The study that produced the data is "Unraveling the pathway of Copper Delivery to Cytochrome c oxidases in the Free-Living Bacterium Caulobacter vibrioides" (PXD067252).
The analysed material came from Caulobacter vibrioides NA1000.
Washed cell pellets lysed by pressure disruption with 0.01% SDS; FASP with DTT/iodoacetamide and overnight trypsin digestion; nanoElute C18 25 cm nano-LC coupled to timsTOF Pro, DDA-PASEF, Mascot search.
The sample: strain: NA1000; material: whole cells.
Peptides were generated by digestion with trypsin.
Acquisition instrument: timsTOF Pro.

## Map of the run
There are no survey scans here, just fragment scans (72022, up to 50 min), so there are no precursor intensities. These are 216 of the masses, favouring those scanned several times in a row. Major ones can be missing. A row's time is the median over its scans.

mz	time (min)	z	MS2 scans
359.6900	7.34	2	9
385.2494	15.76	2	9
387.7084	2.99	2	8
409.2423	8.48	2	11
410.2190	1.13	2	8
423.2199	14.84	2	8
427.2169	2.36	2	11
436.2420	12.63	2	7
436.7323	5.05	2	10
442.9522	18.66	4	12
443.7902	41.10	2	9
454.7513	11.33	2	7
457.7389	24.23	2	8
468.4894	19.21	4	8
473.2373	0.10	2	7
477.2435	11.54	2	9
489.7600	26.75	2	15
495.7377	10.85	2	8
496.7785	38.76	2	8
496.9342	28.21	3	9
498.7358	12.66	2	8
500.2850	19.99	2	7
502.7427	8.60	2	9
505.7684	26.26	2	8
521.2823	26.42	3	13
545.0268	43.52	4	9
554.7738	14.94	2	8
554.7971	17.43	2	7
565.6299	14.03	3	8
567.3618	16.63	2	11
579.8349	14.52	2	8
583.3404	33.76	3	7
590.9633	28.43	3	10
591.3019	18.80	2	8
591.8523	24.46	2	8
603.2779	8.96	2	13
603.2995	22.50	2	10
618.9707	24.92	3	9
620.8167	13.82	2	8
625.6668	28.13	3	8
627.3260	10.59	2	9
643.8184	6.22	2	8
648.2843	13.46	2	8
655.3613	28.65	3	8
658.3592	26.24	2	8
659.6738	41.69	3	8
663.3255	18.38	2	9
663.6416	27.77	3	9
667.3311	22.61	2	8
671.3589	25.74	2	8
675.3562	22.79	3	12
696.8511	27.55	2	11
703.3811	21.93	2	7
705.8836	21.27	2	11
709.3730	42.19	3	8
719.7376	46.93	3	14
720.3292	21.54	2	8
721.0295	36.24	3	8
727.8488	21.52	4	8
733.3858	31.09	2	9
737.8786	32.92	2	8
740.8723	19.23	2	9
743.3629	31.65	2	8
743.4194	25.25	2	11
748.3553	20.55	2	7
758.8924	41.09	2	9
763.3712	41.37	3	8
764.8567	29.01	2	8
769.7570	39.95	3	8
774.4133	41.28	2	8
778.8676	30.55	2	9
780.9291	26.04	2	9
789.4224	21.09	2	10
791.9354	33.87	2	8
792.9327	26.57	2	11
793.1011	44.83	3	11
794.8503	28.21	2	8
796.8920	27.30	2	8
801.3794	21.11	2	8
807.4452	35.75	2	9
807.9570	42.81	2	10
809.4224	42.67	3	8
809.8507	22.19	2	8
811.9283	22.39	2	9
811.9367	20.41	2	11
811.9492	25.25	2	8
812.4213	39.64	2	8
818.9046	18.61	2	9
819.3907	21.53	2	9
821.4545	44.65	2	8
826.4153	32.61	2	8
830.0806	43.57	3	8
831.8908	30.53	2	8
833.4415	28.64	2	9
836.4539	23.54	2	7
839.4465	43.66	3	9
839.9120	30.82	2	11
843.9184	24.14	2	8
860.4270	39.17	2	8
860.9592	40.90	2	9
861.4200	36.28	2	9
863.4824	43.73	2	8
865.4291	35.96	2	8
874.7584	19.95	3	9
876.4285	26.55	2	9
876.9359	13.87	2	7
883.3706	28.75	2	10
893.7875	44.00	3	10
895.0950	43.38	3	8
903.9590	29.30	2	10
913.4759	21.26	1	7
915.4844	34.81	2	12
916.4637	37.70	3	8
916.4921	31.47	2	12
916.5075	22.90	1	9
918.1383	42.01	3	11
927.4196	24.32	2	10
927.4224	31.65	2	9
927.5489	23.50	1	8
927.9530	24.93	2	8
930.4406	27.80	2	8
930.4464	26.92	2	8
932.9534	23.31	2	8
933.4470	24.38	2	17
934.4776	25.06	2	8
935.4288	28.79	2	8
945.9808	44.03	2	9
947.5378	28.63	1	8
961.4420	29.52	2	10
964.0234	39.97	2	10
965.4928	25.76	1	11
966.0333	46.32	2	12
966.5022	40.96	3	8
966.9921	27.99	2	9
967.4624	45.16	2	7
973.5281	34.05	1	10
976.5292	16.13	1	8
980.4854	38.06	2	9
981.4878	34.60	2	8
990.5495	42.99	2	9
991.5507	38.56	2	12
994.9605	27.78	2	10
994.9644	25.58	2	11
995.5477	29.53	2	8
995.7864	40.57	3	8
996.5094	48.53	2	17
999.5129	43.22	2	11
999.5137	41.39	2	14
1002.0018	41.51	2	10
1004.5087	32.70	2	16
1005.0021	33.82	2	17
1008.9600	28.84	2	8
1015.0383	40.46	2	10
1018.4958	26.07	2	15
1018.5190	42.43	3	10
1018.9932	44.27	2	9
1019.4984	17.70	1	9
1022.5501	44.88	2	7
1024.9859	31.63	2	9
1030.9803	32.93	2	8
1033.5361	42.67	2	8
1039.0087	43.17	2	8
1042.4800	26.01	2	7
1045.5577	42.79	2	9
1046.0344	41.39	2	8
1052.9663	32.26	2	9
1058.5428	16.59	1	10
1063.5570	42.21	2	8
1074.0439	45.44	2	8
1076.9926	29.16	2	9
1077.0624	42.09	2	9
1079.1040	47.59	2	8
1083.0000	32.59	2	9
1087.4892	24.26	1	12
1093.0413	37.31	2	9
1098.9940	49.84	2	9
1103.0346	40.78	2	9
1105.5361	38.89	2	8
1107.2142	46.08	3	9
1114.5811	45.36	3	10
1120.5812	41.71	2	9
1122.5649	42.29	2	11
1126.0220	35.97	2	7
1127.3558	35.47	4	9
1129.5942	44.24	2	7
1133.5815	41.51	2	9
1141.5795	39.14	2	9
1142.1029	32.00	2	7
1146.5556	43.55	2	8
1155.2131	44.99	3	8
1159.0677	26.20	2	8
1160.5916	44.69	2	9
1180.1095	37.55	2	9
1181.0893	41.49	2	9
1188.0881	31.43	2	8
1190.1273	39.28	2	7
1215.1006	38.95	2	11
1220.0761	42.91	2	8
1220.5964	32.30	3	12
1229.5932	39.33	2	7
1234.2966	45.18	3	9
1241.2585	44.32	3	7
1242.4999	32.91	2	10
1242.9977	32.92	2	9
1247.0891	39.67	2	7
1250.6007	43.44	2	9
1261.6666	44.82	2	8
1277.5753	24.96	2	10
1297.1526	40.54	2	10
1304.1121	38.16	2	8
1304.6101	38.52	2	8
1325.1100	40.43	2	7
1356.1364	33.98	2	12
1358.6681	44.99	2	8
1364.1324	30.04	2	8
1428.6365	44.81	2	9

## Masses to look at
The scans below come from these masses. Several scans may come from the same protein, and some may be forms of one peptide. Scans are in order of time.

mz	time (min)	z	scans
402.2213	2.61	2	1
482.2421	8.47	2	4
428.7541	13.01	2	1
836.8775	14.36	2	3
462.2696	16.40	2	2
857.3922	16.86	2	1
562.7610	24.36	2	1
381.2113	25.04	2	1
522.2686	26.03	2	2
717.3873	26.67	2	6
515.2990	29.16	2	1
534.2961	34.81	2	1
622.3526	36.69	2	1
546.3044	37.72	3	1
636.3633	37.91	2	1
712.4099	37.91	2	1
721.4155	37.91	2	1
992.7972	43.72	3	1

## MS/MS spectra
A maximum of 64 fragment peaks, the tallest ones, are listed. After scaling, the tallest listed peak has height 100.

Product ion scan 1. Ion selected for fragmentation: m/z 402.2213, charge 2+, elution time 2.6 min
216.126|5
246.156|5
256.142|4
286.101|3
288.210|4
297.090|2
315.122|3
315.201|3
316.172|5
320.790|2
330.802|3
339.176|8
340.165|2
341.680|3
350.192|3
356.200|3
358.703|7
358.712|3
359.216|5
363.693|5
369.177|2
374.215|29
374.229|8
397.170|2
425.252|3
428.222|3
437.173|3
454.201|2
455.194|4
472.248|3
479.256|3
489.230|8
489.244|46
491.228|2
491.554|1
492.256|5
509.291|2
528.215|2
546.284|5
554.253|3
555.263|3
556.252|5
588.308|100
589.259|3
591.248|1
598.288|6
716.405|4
Assigned peaks: 246.156 y2; 374.215 y3; 489.244 y4; 588.308 y5; 716.405 y6; 358.703 y6(2+); 315.201 b3; 350.192 y6-NH3(2+)
Proposed sequence: SKVDQAR, 99%

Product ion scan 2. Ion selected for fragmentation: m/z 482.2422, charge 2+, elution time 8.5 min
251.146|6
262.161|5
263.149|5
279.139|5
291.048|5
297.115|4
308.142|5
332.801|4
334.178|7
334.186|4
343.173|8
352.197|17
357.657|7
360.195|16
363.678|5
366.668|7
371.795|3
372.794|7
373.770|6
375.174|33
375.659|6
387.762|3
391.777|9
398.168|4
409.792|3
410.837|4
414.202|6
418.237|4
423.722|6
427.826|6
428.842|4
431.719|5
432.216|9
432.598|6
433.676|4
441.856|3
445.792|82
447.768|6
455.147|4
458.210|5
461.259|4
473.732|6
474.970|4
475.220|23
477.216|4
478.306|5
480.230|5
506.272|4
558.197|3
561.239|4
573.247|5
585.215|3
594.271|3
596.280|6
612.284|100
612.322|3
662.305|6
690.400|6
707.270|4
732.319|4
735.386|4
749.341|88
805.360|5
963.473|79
Assigned peaks: 360.195 y4; 475.220 y5; 612.284 y6; 749.341 y7; 375.174 y7(2+); 431.719 y8(2+); 352.197 b3; 366.668 b7(2+); 343.173 y4-NH3; 594.271 y6-H2O; 732.319 y7-NH3; 334.186 b3-H2O; 473.732 precursor-NH3(2+); 963.473 precursor
Proposed sequence: TLHHDGAGR, 99%

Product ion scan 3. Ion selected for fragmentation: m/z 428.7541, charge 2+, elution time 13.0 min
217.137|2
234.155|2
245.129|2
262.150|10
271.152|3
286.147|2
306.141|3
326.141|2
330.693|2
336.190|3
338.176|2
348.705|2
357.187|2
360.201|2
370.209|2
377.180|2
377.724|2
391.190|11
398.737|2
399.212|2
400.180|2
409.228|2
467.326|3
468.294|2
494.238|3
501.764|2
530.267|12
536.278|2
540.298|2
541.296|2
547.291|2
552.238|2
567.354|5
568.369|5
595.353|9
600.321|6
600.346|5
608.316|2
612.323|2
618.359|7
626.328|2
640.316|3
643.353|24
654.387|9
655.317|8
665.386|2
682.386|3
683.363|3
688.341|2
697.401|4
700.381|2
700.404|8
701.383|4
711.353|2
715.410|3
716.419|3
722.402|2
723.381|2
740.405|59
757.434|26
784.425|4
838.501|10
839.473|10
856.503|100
Assigned peaks: 262.150 y2; 391.190 y3; 547.291 y4; 330.693 y5(2+); 757.434 y6; 595.353 b5; 682.386 b6; 245.129 y2-NH3; 530.267 y4-NH3; 643.353 y5-NH3; 740.405 y6-NH3; 370.209 y6-H2O(2+); 654.387 a6; 856.503 precursor
Proposed sequence: VPLRESR, 99%

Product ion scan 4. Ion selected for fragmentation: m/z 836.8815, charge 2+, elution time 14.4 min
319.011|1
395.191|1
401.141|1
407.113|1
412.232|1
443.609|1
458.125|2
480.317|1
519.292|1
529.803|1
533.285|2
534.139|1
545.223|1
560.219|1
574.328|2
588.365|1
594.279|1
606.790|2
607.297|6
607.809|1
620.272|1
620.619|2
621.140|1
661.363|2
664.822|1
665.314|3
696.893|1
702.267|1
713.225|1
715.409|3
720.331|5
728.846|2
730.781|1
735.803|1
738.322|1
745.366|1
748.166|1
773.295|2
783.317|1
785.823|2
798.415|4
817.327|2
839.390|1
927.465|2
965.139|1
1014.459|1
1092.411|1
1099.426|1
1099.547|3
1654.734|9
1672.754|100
Assigned peaks: 574.328 y5; 661.363 y6; 798.415 y7; 927.465 y8; 1099.547 y10; 607.297 y11(2+); 664.822 y12(2+); 728.846 y13(2+); 1099.426 b10; 720.331 y13-NH3(2+); 1672.754 precursor
Proposed sequence: SEQN(+0.98)NTAEHSTGQLR, 70% / SEQ(+0.98)NNTAEHSTGQLR, 15% / none of these, 15%
The peaks do not settle the modification site.

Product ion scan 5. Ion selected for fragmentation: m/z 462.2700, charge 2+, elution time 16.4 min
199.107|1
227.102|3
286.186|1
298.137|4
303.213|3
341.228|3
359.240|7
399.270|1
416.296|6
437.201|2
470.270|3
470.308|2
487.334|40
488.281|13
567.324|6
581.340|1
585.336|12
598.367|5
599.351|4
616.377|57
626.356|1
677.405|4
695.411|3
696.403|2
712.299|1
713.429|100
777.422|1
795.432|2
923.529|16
Assigned peaks: 303.213 y2; 416.296 y3; 487.334 y4; 616.377 y5; 713.429 y6; 437.201 b4; 777.422 b7; 286.186 y2-NH3; 399.270 y3-NH3; 470.308 y4-NH3; 598.367 y5-H2O; 599.351 y5-NH3; 695.411 y6-H2O; 696.403 y6-NH3; 923.529 precursor; 199.107 int PE-CO; 227.102 int PE; 298.137 int PEA; 341.228 int AIR; 470.270 int EAIR; 567.324 int PEAIR
Proposed sequence: (-18.01)-EVPEAIRK, 75% / none of these, 25%

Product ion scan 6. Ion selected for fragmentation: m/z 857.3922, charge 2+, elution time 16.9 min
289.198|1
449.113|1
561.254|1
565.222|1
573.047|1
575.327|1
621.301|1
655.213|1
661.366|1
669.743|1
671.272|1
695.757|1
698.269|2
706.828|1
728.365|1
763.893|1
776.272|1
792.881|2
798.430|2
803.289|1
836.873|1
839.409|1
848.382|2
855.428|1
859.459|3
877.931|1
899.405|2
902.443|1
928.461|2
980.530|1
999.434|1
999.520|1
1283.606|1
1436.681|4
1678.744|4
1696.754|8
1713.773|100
Assigned peaks: 661.366 y6; 798.430 y7; 728.365 y13(2+); 792.881 y14(2+); 698.269 b6-H2O; 848.382 precursor-H2O(2+); 1713.773 precursor
Proposed sequence: (+42.01)-SEQNNTAEHSTGQLR, 90%

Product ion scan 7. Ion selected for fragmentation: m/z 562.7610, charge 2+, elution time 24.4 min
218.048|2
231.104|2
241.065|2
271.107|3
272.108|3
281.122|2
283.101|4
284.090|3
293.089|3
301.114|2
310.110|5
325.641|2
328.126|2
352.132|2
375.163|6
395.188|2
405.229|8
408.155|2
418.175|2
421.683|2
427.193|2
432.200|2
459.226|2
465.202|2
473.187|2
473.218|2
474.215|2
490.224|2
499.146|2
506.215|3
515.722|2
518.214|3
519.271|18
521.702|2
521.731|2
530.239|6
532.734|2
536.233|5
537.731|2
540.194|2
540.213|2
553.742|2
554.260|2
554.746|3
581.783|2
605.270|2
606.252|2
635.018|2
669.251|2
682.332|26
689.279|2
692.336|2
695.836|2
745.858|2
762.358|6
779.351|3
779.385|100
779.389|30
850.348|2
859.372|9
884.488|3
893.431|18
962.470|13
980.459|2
Assigned peaks: 405.229 y3; 519.271 y4; 682.332 y5; 779.389 y6; 893.431 y7; 980.459 y8; 606.252 b6; 762.358 y6-NH3; 328.126 b4-H2O
Proposed sequence: GSSNPYNMVR, 99%

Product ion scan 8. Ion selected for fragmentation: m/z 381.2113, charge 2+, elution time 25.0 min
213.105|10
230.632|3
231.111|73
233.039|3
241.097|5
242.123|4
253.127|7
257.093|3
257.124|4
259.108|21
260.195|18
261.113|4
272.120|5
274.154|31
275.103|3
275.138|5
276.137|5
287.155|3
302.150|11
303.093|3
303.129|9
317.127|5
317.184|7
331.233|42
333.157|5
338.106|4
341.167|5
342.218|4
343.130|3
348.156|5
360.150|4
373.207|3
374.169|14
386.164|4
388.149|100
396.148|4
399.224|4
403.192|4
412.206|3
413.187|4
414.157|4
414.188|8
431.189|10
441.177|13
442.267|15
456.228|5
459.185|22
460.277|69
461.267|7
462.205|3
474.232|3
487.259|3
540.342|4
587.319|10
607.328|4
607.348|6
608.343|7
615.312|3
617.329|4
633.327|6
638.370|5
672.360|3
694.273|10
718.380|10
Assigned peaks: 260.195 y2; 331.233 y3; 460.277 y4; 607.348 y5; 302.150 b3; 431.189 b4; 615.312 b6; 442.267 y4-H2O; 672.360 y6-H2O; 413.187 b4-H2O; 274.154 a3; 587.319 a6; 348.156 int FEA
Proposed sequence: AT(-18.01)FEALK, 90%

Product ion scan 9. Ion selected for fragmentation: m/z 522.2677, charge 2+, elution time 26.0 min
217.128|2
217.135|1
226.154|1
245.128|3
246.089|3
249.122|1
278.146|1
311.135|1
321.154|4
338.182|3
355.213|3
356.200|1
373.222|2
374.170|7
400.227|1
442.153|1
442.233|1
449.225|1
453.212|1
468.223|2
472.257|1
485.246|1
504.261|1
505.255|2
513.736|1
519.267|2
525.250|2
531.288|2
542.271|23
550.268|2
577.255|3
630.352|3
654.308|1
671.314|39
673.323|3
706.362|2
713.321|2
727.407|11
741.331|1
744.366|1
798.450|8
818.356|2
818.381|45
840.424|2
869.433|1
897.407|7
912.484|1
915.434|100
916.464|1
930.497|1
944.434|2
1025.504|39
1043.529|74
Assigned peaks: 338.182 y2; 485.246 y3; 542.271 y4; 671.314 y5; 818.381 y6; 915.434 y7; 226.154 b2; 373.222 b3; 321.154 y2-NH3; 468.223 y3-NH3; 525.250 y4-NH3; 355.213 b3-H2O; 356.200 b3-NH3; 1043.529 precursor; 217.135 int PF-CO; 245.128 int PF; 374.170 int PFE
Proposed sequence: KPFEGFYR, 99%
Probably mixed in: MNAPVNELR (2+, m/z 522.27): 246.089 b2; 531.288 y4; 630.352 y5; 727.407 y6; 798.450 y7; 912.484 y8

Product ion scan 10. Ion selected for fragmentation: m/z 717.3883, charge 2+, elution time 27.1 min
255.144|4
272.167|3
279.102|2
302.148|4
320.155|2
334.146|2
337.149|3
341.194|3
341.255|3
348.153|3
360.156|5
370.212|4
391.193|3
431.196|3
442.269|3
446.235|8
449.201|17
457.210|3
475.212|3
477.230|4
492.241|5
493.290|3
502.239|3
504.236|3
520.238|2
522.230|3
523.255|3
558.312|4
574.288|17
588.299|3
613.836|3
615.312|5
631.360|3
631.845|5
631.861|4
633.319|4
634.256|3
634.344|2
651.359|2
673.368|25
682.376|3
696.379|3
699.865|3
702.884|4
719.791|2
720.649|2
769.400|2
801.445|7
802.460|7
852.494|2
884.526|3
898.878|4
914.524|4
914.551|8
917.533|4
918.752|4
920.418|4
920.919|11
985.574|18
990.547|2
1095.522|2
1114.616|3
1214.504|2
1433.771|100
Assigned peaks: 272.167 y2; 446.235 y4; 574.288 y5; 673.368 y6; 801.445 y7; 914.551 y8; 985.574 y9; 493.290 y9(2+); 1114.616 y10; 631.360 y11(2+); 320.155 b3; 449.201 b4; 520.238 b5; 633.319 b6; 255.144 y2-NH3; 341.194 y3-H2O; 302.148 b3-H2O; 431.196 b4-H2O; 502.239 b5-H2O; 615.312 b6-H2O; 492.241 a5; 1433.771 precursor; 341.255 int LKV; 348.153 int FEA; 631.861 y11(2+)+i
Proposed sequence: ATFEALKVQSSPR, 99%

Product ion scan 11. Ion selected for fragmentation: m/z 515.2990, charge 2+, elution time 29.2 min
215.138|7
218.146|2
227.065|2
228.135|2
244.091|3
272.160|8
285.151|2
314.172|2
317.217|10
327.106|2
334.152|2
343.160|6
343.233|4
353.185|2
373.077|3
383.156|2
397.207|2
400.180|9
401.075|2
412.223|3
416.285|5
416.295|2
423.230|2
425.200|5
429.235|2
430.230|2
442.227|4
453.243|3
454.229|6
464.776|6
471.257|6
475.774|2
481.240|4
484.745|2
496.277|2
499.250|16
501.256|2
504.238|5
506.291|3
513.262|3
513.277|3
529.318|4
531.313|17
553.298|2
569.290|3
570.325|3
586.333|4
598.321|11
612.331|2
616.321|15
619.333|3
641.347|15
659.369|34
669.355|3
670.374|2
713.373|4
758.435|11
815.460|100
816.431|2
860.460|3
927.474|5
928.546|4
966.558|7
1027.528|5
Assigned peaks: 218.146 y2; 317.217 y3; 416.285 y4; 531.313 y5; 659.369 y6; 758.435 y7; 815.460 y8; 928.546 y9; 464.776 y9(2+); 215.138 b2; 272.160 b3; 713.373 b7; 506.291 precursor-H2O(2+); 228.135 int VQ; 244.091 int QD; 314.172 int DVV; 343.160 int VQD; 400.180 int GVQD; 442.227 int VQDV
Proposed sequence: TLGVQDVVAK, 99%

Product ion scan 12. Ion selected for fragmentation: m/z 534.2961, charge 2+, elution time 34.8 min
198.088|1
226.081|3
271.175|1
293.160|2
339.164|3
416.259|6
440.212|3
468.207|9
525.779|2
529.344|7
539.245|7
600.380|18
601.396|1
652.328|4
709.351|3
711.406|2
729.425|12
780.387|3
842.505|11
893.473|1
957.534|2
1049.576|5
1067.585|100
Assigned peaks: 416.259 y4; 529.344 y5; 600.380 y6; 729.425 y7; 842.505 y8; 226.081 b2; 339.164 b3; 468.207 b4; 539.245 b5; 652.328 b6; 709.351 b7; 780.387 b8; 893.473 b9; 271.175 y2-NH3; 711.406 y7-H2O; 198.088 a2; 440.212 a4; 525.779 precursor-NH3(2+); 1067.585 precursor
Proposed sequence: QD(-18.01)LEALGALR, 70% / none of these, 30%

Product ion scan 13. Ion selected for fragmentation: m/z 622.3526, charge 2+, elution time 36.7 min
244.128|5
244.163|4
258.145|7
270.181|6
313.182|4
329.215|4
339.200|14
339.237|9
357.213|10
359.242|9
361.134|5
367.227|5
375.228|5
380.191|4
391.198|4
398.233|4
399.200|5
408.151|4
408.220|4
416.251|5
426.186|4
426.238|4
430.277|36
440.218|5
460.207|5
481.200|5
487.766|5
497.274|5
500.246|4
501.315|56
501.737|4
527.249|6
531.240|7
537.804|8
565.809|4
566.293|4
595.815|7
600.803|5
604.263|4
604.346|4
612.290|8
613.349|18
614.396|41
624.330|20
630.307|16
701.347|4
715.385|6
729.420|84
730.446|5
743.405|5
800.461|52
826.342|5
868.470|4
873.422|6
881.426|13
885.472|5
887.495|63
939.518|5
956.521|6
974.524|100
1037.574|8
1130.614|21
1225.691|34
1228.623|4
Assigned peaks: 359.242 y3; 430.277 y4; 501.315 y5; 614.396 y6; 729.420 y7; 800.461 y8; 887.495 y9; 974.524 y10; 487.766 y10(2+); 1130.614 y12; 565.809 y12(2+); 270.181 b3; 357.213 b4; 630.307 b7; 885.472 b10; 956.521 y10-H2O; 339.200 b4-H2O; 426.238 b5-H2O; 497.274 b6-H2O; 612.290 b7-H2O; 329.215 a4; 613.349 precursor-H2O(2+); 244.128 int GVS; 361.134 int SSAD
Proposed sequence: LGVSSADIAAIAR, 99%

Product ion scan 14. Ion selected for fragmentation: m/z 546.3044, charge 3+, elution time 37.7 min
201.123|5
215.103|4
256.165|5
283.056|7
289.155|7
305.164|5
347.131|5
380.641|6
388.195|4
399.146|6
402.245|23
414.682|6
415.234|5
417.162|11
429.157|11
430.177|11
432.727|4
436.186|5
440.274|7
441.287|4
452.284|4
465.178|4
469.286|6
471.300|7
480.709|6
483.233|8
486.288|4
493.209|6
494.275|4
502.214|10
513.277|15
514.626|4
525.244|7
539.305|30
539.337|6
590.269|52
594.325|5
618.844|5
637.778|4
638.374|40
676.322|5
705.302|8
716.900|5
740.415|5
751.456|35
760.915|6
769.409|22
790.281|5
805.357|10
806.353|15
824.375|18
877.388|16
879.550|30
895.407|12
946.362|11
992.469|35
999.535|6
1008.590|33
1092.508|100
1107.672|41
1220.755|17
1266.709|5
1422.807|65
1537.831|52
Assigned peaks: 402.245 y3; 539.305 y4; 638.374 y5; 751.456 y6; 879.550 y7; 440.274 y7(2+); 1008.590 y8; 1107.672 y9; 1220.755 y10; 1422.807 y12; 1537.831 y13; 215.103 b2; 417.162 b4; 999.535 b9; 760.915 y13-NH3(2+); 399.146 b4-H2O
Proposed sequence: VDSDIVEKLVHINR, 99%

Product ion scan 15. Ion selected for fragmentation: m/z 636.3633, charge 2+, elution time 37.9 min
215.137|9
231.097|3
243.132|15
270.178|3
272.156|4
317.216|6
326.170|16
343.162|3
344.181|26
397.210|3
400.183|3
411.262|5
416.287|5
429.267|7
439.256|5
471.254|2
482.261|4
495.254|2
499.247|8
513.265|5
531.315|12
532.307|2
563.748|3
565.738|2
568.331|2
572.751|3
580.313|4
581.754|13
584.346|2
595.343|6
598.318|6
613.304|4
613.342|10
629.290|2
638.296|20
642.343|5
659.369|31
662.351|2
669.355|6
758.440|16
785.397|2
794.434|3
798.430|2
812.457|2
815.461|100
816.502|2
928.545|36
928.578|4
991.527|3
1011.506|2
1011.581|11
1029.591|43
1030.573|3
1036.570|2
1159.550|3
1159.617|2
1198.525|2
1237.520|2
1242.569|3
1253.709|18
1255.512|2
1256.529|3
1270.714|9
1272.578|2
Relative to scan 11, this peptide measures about 242.13 Da heavier. Shared peaks include that scan's y3, y4, y5, y6, y7, y8 and y9.
Assigned peaks: 317.216 y3; 416.287 y4; 531.315 y5; 659.369 y6; 758.440 y7; 815.461 y8; 928.545 y9; 1029.591 y10; 243.132 b2; 344.181 b3; 642.343 y6-NH3; 798.430 y8-NH3; 1011.581 y10-H2O; 326.170 b3-H2O; 439.256 b4-H2O; 595.343 b6-H2O; 1036.570 b10-H2O; 215.137 a2; 231.097 int ET; 343.162 int VQD; 400.183 int GVQD
Proposed sequence: LETLGVQDVVAK, 99%

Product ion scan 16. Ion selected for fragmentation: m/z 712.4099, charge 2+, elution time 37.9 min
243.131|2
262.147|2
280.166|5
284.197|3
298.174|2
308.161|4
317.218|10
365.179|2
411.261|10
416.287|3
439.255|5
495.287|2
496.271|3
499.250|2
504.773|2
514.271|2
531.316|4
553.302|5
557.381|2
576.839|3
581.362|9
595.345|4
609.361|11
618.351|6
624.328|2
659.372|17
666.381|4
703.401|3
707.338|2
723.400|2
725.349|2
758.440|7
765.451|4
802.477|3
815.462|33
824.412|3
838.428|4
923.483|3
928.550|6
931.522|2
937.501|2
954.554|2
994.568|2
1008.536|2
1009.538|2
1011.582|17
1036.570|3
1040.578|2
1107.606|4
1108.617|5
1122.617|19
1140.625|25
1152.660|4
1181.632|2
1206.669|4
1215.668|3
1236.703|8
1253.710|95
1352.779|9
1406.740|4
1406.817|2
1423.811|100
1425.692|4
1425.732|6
Compared with scan 15, this peptide measures about 152.09 Da heavier. Recurring here: that scan's y3, y4, y5, y6, y7, y8 and y9. Shifted by that mass: scan 15's b3 to 496.271 (b5 here).
Assigned peaks: 317.218 y3; 416.287 y4; 531.316 y5; 659.372 y6; 758.440 y7; 815.462 y8; 928.550 y9; 1011.582 y10; 1140.625 y11; 1253.710 y12; 1352.779 y13; 284.197 b3; 496.271 b5; 609.361 b6; 666.381 b7; 765.451 b8; 1008.536 b10; 1107.606 b11; 1206.669 b12; 1122.617 y11-H2O; 618.351 y12-H2O(2+); 581.362 a6; 703.401 precursor-H2O(2+); 1423.811 precursor; 439.255 int LET(-18.01)L; 1009.538 b10+i; 1108.617 b11+i
Proposed sequence: AVLET(-18.01)LGVQDVVAK, 90%

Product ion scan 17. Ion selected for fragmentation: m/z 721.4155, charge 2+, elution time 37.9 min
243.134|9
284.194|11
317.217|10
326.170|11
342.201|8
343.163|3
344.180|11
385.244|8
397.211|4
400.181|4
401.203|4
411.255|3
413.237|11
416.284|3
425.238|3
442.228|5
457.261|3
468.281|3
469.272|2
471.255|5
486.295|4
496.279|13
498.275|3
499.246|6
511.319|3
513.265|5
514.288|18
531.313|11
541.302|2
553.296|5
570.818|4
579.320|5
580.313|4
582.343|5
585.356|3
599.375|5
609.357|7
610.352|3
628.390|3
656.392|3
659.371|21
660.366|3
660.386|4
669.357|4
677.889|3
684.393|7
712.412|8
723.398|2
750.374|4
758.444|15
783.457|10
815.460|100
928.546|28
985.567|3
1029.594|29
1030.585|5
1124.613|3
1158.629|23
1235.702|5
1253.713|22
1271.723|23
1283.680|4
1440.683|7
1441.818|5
Relative to scan 16, this peptide measures about 18.01 Da heavier. The peaks in common include that scan's b3, y3, y4, y5, y6, y7, y8 and y9. Moved by the same mass: that scan's b5 to 514.288, b7 to 684.393, b8 to 783.457, y10 to 1029.594, y11 to 1158.629.
Assigned peaks: 317.217 y3; 416.284 y4; 531.313 y5; 659.371 y6; 758.444 y7; 815.460 y8; 928.546 y9; 1029.594 y10; 1158.629 y11; 1271.723 y12; 284.194 b3; 413.237 b4; 514.288 b5; 684.393 b7; 783.457 b8; 570.818 y11-H2O(2+); 1253.713 y12-H2O; 496.279 b5-H2O; 609.357 b6-H2O; 385.244 a4; 486.295 a5; 656.392 a7; 712.412 precursor-H2O(2+); 1441.818 precursor; 243.134 int LE; 326.170 int LET-H2O; 342.201 int VLE; 343.163 int VQD; 344.180 int LET; 400.181 int GVQD; 401.203 int ETLG; 442.228 int VQDV
Proposed sequence: AVLETLGVQDVVAK, 99%

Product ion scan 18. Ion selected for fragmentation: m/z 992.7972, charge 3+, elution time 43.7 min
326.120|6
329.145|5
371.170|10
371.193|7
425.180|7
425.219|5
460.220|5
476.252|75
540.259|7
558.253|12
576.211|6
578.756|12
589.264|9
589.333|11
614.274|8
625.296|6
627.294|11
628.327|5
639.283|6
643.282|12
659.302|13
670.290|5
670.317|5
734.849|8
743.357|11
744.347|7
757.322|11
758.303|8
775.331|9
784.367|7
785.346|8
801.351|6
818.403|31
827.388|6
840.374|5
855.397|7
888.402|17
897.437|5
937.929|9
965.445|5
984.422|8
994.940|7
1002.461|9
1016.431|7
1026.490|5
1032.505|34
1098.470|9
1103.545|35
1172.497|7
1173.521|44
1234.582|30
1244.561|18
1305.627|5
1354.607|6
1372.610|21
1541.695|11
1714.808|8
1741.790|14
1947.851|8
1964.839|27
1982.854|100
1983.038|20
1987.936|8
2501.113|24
Assigned peaks: 476.252 y4; 589.333 y5; 818.403 y7; 1032.505 y9; 1103.545 y10; 1234.582 y11; 1305.627 y12; 460.220 b4; 589.264 b5; 775.331 b7; 888.402 b8; 1002.461 b9; 1173.521 b11; 1244.561 b12; 1372.610 b13; 2501.113 b24; 1714.808 y16-H2O; 643.282 b6-NH3; 757.322 b7-H2O; 758.303 b7-NH3; 1098.470 b10-H2O; 1354.607 b13-H2O; 329.145 int VDN; 371.170 int NGAQ; 371.193 int LGEA
Proposed sequence: QMTVEADLNNGAQLGEAMADVDNLPTMK, 99%

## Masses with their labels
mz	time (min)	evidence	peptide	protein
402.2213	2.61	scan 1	SKVDQAR	acrB
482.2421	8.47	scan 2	TLHHDGAGR	rpsE
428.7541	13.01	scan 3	VPLRESR	rpsE
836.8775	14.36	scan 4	SEQN(+0.98)NTAEHSTGQLR (site uncertain)	acrB
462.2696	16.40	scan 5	(-18.01)-EVPEAIRK (uncertain)	rpsE, if the peptide is right
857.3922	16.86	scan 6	(+42.01)-SEQNNTAEHSTGQLR	acrB
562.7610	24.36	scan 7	GSSNPYNMVR	rpsE
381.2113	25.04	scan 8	AT(-18.01)FEALK	rpsE
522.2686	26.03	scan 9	KPFEGFYR	acrB
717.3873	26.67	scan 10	ATFEALKVQSSPR	rpsE
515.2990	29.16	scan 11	TLGVQDVVAK	rpsE
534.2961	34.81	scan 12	QD(-18.01)LEALGALR (uncertain)	acrB, if the peptide is right
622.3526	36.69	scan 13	LGVSSADIAAIAR	acrB
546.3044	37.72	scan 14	VDSDIVEKLVHINR	rpsE
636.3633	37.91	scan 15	LETLGVQDVVAK	rpsE
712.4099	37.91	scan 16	AVLET(-18.01)LGVQDVVAK	rpsE
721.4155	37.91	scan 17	AVLETLGVQDVVAK	rpsE
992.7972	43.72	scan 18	QMTVEADLNNGAQLGEAMADVDNLPTMK	acrB

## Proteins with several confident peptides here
- Scans 1, 4, 6, 9, 13 and 18: 5 peptides of Cation/multidrug efflux pump AcrB (acrB, A0A0H3CCS3). These scans cover residues 2-16, 124-130, 512-519, 720-732 and 808-835 of its 1041 residues. Scan 12 may belong here too.
- Scans 2, 3, 7, 8, 10, 11, 14, 15, 16 and 17: 9 peptides of Small ribosomal subunit protein uS5 (rpsE, B8H4F1). These scans cover residues 27-40, 94-109, 134-147 and 150-172 of its 201 residues. Scan 5 may belong here too.